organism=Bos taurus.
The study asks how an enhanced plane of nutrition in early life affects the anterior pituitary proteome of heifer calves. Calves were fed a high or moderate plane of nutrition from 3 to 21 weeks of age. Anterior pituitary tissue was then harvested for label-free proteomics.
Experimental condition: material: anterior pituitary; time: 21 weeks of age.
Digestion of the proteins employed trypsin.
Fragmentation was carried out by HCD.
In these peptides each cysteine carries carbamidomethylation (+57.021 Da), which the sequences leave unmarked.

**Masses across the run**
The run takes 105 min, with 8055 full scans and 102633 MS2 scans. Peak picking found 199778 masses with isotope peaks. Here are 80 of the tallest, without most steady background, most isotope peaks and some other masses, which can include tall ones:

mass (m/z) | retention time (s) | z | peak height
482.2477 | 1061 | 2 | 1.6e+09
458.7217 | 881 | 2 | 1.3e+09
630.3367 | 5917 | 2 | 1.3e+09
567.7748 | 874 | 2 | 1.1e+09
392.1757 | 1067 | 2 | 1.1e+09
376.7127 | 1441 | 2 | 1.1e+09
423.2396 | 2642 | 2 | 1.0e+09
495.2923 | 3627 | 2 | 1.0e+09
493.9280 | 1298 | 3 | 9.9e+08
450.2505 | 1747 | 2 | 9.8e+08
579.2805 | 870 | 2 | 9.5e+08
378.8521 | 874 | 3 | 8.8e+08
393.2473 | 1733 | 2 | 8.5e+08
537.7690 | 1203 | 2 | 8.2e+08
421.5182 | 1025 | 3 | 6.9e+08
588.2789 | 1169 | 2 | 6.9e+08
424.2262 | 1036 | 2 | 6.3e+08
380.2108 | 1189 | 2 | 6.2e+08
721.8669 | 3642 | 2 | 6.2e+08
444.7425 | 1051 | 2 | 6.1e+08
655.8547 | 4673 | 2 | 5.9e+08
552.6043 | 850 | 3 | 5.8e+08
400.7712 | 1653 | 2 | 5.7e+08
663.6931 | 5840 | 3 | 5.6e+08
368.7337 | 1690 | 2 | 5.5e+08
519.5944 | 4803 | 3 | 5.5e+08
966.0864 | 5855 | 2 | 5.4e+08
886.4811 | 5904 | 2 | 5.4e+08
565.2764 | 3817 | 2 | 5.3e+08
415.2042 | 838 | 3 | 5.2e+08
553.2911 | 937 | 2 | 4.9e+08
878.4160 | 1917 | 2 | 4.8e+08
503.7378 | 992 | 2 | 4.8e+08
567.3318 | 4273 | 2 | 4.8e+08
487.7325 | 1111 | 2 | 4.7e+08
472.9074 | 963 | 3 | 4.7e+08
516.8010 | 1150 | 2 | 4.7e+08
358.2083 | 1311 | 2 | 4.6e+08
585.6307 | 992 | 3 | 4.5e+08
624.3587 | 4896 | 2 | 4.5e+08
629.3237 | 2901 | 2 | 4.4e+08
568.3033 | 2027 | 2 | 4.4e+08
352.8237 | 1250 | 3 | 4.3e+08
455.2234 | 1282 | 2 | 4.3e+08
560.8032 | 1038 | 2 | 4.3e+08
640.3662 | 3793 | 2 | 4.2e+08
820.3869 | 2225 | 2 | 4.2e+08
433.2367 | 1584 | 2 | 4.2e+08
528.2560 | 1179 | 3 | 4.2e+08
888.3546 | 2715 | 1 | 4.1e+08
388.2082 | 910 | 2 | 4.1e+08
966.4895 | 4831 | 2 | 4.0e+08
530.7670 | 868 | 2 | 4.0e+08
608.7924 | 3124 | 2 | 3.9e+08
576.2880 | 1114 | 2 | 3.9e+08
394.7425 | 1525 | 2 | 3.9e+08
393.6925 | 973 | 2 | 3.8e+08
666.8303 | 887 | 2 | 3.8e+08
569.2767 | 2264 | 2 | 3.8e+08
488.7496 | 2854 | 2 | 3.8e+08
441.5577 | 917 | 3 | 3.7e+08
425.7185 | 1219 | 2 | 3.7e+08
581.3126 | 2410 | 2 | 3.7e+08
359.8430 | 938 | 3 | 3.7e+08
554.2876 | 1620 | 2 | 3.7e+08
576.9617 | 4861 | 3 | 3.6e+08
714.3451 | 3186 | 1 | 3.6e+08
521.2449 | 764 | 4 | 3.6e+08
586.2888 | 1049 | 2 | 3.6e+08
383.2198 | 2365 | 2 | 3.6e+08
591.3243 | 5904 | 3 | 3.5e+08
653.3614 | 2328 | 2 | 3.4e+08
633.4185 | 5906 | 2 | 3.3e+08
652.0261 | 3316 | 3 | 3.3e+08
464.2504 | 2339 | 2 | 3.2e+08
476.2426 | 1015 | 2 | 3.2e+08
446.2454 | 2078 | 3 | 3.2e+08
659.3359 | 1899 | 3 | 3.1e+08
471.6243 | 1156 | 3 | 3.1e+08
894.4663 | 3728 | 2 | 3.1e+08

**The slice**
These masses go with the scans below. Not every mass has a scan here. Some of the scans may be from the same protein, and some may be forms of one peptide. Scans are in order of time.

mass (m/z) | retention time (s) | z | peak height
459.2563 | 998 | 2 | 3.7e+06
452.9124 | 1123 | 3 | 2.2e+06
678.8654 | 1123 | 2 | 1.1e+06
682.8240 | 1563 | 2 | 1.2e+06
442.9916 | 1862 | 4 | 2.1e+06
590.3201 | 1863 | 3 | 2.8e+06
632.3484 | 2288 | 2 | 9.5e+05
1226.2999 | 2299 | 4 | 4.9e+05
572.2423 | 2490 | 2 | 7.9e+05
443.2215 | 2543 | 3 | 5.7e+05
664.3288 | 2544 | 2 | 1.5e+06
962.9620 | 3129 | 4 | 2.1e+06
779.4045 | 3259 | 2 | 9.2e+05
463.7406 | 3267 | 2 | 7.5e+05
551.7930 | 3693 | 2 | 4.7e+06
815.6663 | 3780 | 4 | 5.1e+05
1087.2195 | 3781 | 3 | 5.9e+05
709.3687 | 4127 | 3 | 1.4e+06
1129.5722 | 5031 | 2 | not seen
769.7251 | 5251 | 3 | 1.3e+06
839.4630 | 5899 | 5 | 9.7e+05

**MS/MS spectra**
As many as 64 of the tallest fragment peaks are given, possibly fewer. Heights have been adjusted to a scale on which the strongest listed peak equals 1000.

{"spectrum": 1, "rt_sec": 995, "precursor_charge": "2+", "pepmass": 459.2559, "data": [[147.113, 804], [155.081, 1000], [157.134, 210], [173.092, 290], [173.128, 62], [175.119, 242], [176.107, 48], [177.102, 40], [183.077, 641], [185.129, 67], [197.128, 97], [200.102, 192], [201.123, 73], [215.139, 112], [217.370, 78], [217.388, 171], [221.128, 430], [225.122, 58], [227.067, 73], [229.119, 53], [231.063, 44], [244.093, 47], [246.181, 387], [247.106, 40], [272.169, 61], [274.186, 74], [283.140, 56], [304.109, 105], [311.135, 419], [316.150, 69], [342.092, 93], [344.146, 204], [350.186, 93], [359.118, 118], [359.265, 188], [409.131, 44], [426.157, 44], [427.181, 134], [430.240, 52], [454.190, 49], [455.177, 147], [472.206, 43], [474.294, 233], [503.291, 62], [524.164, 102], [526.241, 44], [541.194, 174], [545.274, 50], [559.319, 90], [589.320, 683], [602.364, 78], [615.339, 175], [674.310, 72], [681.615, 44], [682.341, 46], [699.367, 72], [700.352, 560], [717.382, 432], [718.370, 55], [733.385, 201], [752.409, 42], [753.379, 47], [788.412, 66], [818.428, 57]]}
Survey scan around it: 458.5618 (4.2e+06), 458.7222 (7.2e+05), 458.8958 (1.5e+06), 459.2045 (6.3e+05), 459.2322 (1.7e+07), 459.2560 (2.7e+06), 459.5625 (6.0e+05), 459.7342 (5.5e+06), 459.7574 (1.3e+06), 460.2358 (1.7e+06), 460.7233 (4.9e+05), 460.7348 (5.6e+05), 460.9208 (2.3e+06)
Ranked matches:
- VTDVTQVR [99%]
Source protein: Copper homeostasis protein cutC homolog (CUTC, H7BWV5)
What each peak is:
173.13 a2
175.12 y1
201.12 b2
274.19 y2
316.15 b3
350.19 y6-H2O++
503.29 y4
602.36 y5
699.37 y6-H2O
700.35 y6-NH3
717.38 y6
818.43 y7

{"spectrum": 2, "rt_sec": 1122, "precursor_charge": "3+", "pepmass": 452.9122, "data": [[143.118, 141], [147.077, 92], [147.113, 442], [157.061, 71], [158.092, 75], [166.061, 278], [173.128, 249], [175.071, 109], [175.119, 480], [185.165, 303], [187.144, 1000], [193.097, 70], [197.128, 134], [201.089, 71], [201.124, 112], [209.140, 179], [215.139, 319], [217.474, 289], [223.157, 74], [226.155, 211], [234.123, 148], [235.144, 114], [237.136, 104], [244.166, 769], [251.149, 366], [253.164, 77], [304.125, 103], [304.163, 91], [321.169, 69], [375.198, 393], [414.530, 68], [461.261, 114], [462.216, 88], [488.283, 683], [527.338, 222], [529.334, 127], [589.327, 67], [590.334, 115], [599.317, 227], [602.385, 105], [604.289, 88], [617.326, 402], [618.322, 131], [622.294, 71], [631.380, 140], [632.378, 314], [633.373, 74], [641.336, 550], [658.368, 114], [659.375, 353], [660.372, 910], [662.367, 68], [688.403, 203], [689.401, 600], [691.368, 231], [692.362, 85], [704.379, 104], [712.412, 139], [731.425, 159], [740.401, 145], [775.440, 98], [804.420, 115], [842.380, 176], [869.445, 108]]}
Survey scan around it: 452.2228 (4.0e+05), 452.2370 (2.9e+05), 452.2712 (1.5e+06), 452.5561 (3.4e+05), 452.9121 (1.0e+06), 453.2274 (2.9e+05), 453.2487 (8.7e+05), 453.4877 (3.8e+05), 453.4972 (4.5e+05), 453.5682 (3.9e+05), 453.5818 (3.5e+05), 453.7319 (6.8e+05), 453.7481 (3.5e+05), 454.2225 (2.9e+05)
Ranked matches:
- LRQENVELAER [99%]
Source protein: Taxilin alpha (TXLNA, E1BGS4)
What each peak is:
158.09 y1-NH3
175.12 y1
253.16 b2-NH3
304.16 y2
321.17 b5++
375.20 y3
488.28 y4
599.32 y5-H2O
617.33 y5
641.34 b5
712.41 a6
740.40 b6
869.45 b7

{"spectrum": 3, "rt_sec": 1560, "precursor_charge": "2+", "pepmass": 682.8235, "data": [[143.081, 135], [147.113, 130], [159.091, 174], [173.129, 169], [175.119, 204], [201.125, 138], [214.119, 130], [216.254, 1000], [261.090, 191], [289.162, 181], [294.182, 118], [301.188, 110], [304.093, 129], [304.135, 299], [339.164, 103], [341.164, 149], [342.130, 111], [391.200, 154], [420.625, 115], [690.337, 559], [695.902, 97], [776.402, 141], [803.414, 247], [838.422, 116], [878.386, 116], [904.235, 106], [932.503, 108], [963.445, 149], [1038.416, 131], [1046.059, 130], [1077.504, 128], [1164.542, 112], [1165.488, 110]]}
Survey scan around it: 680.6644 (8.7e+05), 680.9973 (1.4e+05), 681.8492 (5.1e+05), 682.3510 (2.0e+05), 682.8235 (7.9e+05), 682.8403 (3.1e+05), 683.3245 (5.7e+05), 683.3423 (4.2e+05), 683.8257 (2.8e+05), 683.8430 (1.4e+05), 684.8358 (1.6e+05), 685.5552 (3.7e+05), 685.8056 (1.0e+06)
Ranked matches:
- LSSNCICQINR [99%]
Source protein: Replication protein A subunit (RPA1, Q0VCV0)
What each peak is:
173.13 a2
175.12 y1
201.13 b2
289.16 y2
690.34 y5
803.41 y6
963.45 y7
1077.50 y8
1164.54 y9

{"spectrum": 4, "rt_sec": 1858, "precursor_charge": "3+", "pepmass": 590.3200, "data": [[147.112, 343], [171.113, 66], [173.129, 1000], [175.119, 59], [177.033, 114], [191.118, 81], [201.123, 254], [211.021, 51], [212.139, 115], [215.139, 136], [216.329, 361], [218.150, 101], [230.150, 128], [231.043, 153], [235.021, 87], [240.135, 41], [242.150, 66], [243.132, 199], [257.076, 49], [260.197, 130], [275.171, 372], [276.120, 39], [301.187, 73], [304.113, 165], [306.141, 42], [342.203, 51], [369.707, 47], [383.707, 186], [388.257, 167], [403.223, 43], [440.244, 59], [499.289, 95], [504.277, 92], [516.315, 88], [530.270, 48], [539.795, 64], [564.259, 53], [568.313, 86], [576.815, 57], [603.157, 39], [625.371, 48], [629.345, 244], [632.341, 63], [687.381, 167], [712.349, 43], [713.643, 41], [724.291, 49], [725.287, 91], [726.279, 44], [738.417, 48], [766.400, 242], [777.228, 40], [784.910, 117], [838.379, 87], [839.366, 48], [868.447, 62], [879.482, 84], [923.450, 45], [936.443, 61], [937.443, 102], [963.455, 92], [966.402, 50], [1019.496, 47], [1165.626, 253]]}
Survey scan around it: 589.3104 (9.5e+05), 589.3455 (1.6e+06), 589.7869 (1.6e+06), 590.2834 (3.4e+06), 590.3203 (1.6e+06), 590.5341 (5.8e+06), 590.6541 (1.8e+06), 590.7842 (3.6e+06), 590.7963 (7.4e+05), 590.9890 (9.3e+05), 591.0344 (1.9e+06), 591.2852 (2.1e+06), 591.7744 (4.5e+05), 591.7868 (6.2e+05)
Ranked matches:
- SLSSTKPTVNEHDLLK [90%]
Source protein: Vacuolar protein sorting-associated protein 4B (VPS4B, Q0VD48)
What each peak is:
147.11 y1
173.13 a2
201.12 b2
260.20 y2
276.12 internal SST
342.20 internal DLL
625.37 y5
784.91 y14++
868.45 y7
1165.63 y10

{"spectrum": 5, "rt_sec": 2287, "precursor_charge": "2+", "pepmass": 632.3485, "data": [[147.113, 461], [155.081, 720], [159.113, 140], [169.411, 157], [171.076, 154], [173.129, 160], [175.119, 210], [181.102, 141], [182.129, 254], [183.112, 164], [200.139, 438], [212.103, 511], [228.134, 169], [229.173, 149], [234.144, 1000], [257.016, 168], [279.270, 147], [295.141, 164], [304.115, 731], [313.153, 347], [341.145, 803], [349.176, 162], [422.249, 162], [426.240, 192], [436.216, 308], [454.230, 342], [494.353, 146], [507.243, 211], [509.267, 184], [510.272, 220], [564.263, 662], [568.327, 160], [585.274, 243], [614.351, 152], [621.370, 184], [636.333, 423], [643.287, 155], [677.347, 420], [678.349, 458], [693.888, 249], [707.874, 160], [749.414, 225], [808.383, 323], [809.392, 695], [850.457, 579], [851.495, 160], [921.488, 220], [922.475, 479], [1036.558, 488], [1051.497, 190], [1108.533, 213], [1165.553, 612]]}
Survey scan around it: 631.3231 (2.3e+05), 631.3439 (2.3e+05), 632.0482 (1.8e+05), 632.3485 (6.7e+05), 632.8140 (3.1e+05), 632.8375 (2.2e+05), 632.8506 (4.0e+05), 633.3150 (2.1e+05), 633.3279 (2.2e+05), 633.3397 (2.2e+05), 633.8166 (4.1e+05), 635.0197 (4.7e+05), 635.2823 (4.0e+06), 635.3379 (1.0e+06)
Ranked matches:
- QVSVTLSSSSIR [99%]
Source protein: NudC domain-containing protein 3 (NUDCD3, Q24K01)
What each peak is:
175.12 y1
200.14 a2
228.13 b2
510.27 y10-NH3++
568.33 y11++
636.33 y6
749.41 y7
850.46 y8
1036.56 y10

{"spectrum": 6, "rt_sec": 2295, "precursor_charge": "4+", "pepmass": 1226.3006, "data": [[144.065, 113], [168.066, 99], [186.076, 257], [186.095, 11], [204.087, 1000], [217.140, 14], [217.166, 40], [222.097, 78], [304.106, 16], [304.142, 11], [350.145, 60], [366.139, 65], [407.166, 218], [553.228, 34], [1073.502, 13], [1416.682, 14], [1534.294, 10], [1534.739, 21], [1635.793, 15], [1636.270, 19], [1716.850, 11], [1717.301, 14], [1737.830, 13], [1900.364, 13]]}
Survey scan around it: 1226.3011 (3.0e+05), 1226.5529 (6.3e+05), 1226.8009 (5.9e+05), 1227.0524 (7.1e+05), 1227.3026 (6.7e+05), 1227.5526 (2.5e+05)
Ranked matches: none found

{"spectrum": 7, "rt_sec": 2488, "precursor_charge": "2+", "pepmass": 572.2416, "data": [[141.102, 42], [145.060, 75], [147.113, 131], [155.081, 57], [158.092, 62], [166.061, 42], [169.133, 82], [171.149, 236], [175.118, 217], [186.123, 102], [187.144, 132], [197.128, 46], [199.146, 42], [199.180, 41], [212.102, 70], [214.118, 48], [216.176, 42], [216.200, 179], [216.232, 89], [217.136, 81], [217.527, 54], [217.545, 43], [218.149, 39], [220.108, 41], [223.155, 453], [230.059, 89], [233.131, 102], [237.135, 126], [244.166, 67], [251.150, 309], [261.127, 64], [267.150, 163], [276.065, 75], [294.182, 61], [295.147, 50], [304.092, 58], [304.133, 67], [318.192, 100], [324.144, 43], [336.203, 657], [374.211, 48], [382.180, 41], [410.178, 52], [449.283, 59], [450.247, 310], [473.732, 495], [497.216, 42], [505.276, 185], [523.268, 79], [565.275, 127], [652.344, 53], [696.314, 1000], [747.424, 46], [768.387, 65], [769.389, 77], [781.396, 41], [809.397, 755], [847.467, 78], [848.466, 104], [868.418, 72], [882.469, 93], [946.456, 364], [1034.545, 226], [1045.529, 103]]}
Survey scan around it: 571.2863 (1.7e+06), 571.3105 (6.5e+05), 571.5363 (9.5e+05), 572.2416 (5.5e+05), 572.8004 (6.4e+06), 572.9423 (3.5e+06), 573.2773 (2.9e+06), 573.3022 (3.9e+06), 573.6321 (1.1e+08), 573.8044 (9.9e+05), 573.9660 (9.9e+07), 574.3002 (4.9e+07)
Ranked matches:
- CDSEFPNFK [90%]
Source protein: Replication protein A subunit (RPA1, Q0VCV0)
What each peak is:
147.11 y1
276.07 b2
294.18 y2
505.28 y4
652.34 y5
868.42 y7

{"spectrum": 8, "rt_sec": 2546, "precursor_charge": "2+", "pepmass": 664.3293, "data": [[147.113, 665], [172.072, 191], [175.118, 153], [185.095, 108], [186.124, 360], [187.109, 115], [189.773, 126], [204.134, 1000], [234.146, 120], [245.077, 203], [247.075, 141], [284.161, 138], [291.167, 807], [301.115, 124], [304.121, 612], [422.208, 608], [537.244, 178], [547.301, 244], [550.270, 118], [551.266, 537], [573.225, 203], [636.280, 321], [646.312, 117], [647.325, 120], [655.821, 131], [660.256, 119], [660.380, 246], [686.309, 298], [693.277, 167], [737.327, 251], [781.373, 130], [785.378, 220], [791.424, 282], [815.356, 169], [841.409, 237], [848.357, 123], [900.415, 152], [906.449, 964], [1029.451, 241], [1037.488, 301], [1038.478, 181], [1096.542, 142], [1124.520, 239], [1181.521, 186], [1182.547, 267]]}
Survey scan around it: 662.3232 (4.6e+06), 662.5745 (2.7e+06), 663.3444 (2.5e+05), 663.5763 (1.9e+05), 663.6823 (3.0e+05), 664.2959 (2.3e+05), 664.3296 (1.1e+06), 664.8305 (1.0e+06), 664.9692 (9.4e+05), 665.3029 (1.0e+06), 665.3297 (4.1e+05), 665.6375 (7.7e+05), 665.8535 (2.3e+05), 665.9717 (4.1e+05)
Ranked matches:
- RNIYLMDMSGK [99%]
Source protein: Replication protein A subunit (RPA1, Q0VCV0)
What each peak is:
147.11 y1
186.12 y2-H2O
187.11 y2-NH3
204.13 y2
247.08 internal MD
291.17 y3
422.21 y4
537.24 y5
547.30 b4
655.82 prec-NH3++
660.38 b5
781.37 y7
791.42 b6
906.45 b7
1037.49 b8
1124.52 b9
Another precursor seems to contribute: HGCAFLVDEVQTGGGCTGK (3+, m/z 664.97): b5 573.23, y7 636.28, b6 686.31, y8 737.33, b7 785.38, b9 1029.45

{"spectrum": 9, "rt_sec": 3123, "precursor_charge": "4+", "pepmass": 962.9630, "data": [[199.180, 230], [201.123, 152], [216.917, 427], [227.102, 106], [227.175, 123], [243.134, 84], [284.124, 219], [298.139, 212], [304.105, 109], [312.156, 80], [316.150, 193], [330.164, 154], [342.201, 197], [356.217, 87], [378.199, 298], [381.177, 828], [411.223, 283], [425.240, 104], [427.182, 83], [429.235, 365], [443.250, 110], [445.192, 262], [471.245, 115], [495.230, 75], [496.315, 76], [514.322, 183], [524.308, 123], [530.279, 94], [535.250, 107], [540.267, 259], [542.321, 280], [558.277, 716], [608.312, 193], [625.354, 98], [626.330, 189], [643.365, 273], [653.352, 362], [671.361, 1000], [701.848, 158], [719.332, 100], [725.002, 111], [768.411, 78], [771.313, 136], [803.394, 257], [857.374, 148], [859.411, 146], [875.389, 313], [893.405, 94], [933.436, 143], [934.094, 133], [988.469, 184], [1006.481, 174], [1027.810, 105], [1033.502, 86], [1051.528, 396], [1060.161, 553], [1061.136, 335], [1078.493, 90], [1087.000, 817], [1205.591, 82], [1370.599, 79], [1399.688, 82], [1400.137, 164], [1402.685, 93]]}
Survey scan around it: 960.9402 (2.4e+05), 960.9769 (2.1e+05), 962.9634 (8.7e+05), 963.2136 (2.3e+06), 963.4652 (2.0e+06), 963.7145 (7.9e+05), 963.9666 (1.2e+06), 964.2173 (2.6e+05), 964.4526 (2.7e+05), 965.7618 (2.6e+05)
Ranked matches:
- LLDSLEPPGEPGPSSSIPENDTVDGREEKPAAADSSGK [90%]
Source protein: Trafficking from ER to golgi regulator (TFG, A0A3Q1LKM6)
What each peak is:
199.18 a2
201.12 internal SL
227.10 internal EP
227.18 b2
243.13 internal LE
284.12 internal PGE
298.14 internal LDS-H2O
312.16 internal SLE-H2O
316.15 internal LDS
330.16 internal SLE
342.20 b3
378.20 y4
381.18 internal EPPG
411.22 b4-H2O
429.24 b4
445.19 internal DSLE
514.32 a5
524.31 b5-H2O
535.25 internal PPGEPG
542.32 b5
643.37 a6
653.35 b6-H2O
671.36 b6
701.85 y14++
725.00 y21+++
768.41 b7
803.39 y9
859.41 y17++
933.44 y28+++
1027.81 y31+++
1051.53 b10
1060.16 y32+++
1078.49 y21-NH3++
1087.00 y21++
1205.59 b12
1402.69 y14

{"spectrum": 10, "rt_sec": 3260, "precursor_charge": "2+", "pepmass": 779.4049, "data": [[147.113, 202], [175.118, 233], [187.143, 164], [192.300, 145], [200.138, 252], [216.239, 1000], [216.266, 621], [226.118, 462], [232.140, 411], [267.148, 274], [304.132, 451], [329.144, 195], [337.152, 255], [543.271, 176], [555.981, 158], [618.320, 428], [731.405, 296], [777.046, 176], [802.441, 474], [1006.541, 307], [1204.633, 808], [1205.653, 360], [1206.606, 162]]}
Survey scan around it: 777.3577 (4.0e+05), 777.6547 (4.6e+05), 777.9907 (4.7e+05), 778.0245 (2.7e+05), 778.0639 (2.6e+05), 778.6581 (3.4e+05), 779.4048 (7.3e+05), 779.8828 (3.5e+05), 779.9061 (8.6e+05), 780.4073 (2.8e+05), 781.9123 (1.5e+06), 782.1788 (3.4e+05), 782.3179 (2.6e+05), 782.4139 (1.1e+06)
Ranked matches:
- [-17.0265]-QNKPTGFALGSIEGR [99%]
Source protein: mRNA export factor (RAE1, Q5E9A4)
What each peak is:
175.12 y1
232.14 y2
337.15 b3-NH3
618.32 y6
731.41 y7
802.44 y8
1006.54 y10
1204.63 y12

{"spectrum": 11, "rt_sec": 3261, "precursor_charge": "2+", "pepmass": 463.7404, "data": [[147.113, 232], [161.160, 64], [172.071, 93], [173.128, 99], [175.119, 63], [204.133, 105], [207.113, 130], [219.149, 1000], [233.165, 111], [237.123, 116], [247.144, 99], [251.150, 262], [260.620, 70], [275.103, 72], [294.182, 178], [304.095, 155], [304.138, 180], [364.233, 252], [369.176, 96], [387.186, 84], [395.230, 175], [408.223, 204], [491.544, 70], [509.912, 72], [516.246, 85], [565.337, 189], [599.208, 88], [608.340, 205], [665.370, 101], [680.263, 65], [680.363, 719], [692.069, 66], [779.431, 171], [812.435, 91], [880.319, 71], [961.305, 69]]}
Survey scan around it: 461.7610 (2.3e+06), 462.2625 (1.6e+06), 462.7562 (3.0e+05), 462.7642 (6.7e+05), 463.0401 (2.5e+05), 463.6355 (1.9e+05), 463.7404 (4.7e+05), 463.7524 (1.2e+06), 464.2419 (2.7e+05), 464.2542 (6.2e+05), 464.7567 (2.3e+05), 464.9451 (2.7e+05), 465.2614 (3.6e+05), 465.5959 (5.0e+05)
Ranked matches:
- NGFSLGFGK [99%]
Source protein: Palmitoyltransferase (ZDHHC2, G3MXF3)
What each peak is:
147.11 y1
172.07 b2
204.13 y2
408.22 y4
608.34 y6
812.44 y8

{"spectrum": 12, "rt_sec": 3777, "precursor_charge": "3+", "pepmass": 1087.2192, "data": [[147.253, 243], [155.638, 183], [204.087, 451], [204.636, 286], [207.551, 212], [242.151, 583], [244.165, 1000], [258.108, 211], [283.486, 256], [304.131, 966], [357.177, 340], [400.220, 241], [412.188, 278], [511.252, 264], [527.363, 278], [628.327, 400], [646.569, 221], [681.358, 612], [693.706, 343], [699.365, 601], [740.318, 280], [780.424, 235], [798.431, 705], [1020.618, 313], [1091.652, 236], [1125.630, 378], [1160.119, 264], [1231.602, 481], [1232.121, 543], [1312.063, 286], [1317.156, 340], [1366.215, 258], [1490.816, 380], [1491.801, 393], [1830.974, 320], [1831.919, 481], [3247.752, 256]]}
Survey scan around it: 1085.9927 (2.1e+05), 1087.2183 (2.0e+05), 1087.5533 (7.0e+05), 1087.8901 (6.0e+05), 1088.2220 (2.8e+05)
Ranked matches:
- GTLQEVAVSSGEAEAPGADAGAAEAPREPLALPK [90%]
Source protein: NudC domain-containing protein 3 (NUDCD3, Q24K01)
What each peak is:
242.15 internal LQ
244.17 y2
258.11 internal QE
357.18 internal QEV
400.22 b4
511.25 b5-H2O
628.33 b6
681.36 b7-H2O
699.37 b7
780.42 b8-H2O
798.43 b8
1020.62 y9
1091.65 y10
1231.60 y26++
1490.82 y15
1830.97 y19

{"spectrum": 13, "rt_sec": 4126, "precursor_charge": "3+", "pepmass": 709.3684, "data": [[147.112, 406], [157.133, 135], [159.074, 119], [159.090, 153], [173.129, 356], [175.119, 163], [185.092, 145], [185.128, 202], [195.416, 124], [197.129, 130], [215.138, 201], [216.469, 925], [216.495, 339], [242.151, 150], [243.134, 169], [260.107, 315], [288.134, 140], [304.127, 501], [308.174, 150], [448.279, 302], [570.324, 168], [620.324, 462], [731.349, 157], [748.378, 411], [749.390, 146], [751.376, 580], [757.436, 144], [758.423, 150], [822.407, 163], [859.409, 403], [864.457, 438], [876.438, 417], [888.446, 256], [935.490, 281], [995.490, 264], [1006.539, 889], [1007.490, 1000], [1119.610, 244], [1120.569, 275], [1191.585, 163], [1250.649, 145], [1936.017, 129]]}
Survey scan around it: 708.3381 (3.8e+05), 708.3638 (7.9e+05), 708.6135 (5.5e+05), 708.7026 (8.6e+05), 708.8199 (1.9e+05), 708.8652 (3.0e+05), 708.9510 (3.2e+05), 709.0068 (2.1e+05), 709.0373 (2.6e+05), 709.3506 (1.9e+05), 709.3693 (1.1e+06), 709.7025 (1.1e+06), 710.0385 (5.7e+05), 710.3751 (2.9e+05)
Ranked matches:
- VGHLSEGAIAAIMQQGDTSIK [99%]
Source protein: Replication protein A subunit (RPA1, Q0VCV0)
What each peak is:
147.11 y1
157.13 internal AI-CO
185.13 internal AI
242.15 internal GAI
260.11 internal MQ
448.28 y4
620.32 y6
731.35 y7-NH3
748.38 y7
751.38 b8
859.41 y8-NH3
864.46 b9
876.44 y8
935.49 b10
1006.54 b11
1007.49 y9
1119.61 b12
1120.57 y10
1191.59 y11
1250.65 b13

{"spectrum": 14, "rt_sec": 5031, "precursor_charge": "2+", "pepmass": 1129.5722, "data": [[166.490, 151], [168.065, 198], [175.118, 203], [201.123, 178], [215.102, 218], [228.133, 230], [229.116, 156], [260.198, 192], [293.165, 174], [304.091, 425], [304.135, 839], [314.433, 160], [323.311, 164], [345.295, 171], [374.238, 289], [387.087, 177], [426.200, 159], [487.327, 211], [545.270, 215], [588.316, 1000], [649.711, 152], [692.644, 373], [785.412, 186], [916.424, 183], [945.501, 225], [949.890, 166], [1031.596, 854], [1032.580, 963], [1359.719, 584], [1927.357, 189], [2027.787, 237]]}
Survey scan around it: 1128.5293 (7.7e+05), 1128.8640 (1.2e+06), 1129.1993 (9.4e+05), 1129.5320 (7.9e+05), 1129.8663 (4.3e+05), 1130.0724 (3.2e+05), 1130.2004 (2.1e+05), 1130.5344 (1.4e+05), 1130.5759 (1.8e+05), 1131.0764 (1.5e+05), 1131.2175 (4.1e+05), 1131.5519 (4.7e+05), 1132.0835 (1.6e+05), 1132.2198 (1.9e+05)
Ranked matches: unknown

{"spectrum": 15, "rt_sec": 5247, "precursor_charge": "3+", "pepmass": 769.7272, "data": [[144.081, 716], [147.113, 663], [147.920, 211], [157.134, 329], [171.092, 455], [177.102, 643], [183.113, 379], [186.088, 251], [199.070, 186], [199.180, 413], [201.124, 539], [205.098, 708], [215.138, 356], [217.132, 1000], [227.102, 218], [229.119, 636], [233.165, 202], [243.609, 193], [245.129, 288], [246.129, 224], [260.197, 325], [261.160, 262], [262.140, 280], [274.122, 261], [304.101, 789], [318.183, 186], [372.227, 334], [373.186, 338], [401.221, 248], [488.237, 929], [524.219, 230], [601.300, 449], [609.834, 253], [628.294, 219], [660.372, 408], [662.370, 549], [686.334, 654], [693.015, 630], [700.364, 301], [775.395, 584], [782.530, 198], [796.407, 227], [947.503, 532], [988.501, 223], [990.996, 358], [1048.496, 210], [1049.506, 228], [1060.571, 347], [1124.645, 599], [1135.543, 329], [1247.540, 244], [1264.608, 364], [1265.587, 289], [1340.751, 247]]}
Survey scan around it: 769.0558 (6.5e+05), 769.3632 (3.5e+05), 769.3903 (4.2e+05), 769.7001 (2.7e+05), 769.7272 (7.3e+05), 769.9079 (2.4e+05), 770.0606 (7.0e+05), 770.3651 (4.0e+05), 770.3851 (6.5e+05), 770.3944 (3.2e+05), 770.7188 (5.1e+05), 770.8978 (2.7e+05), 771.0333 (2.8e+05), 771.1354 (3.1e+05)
Ranked matches:
- LRGWFDSEGQALDGISISDLK [90%]
Source protein: Replication protein A subunit (RPA1, Q0VCV0)
What each peak is:
147.11 y1
260.20 y2
660.37 b5
662.37 y6
775.40 b6
947.50 y9
991.00 y18++
1048.50 b9
1049.51 b9 13C
1060.57 y10

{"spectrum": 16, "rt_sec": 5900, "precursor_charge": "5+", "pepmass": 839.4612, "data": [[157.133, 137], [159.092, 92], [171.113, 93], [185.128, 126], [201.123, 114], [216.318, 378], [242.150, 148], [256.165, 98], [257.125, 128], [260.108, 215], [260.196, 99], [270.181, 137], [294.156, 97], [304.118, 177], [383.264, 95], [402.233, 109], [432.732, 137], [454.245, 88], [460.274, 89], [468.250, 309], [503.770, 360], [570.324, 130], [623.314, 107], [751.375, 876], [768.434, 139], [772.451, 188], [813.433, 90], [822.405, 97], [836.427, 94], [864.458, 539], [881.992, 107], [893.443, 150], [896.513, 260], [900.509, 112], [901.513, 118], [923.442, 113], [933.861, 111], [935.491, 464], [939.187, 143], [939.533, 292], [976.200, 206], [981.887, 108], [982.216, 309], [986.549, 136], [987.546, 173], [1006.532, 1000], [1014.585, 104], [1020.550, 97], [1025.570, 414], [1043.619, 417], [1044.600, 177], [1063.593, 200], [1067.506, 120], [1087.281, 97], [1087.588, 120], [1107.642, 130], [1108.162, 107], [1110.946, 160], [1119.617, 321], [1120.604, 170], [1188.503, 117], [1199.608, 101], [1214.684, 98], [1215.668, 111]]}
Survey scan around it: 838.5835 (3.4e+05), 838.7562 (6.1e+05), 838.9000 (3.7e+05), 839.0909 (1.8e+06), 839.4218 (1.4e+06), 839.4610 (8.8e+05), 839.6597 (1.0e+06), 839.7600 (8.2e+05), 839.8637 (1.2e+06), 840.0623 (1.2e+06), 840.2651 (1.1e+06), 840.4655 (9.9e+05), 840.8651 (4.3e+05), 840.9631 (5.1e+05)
Against scan 13, this peptide measures about 2067.19 Da heavier. Shared peaks include that scan's b8, b9, b10, b11 and b12.
Ranked matches:
- VGHLSEGAIAAIMQQGDTSIKPILQVINIRPITTGNSPPR [90%]
Source protein: Replication protein A subunit (RPA1, Q0VCV0)
What each peak is:
157.13 internal AI-CO
185.13 internal AI
201.12 internal LS
242.15 internal LQ
256.17 internal AIA
257.13 internal QQ
260.11 internal MQ
294.16 b3
432.73 b9++
468.25 b10++
503.77 b11++
623.31 b6
751.38 b8
768.43 y14++
864.46 b9
881.99 y16++
896.51 y25+++
935.49 b10
939.19 y26+++
981.89 y27+++
982.22 y27+++ 13C
1006.53 b11
1025.57 y28+++
1043.62 y19++
1119.62 b12
Another precursor seems to contribute: LEGDSTDLNDQIAELQAQIAELK (3+, m/z 838.76): y2 260.20, y4 460.27, y7 772.45, y8 900.51, b11 1188.50

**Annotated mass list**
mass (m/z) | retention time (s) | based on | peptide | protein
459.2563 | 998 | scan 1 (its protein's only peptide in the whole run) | VTDVTQVR | CUTC (rests on one peptide)
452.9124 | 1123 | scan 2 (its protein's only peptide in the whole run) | LRQENVELAER | TXLNA (rests on one peptide)
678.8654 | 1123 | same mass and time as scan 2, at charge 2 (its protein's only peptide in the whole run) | LRQENVELAER | TXLNA (rests on one peptide)
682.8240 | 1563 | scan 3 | LSSNCICQINR | RPA1
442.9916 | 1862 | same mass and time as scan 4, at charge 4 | SLSSTKPTVNEHDLLK | VPS4B
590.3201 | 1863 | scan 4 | SLSSTKPTVNEHDLLK | VPS4B
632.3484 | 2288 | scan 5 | QVSVTLSSSSIR | NUDCD3
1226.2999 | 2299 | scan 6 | no label | -
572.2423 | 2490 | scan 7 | CDSEFPNFK | RPA1
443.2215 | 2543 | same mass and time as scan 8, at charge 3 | RNIYLMDMSGK | RPA1
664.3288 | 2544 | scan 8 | RNIYLMDMSGK | RPA1
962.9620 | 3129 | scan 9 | LLDSLEPPGEPGPSSSIPENDTVDGREEKPAAADSSGK | TFG
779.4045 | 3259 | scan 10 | [-17.0265]-QNKPTGFALGSIEGR | RAE1
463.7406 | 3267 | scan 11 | NGFSLGFGK | ZDHHC2
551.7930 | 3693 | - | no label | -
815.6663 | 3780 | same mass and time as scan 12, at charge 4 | GTLQEVAVSSGEAEAPGADAGAAEAPREPLALPK | NUDCD3
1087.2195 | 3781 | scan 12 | GTLQEVAVSSGEAEAPGADAGAAEAPREPLALPK | NUDCD3
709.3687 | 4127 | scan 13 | VGHLSEGAIAAIMQQGDTSIK | RPA1
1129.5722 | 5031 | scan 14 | no label | -
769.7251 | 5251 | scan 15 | LRGWFDSEGQALDGISISDLK | RPA1
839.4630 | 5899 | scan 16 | VGHLSEGAIAAIMQQGDTSIKPILQVINIRPITTGNSPPR | RPA1

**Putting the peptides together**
- Scans 3, 7, 8, 13, 15 and 16: 6 peptides of Replication protein A subunit (RPA1, Q0VCV0). These scans cover residues 2-41, 71-81, 344-354, 411-431 and 503-511 of its 616 residues.
- Scans 5 and 12: 2 peptides of NudC domain-containing protein 3 (NUDCD3, Q24K01). These scans cover residues 135-168 and 212-223 of its 359 residues.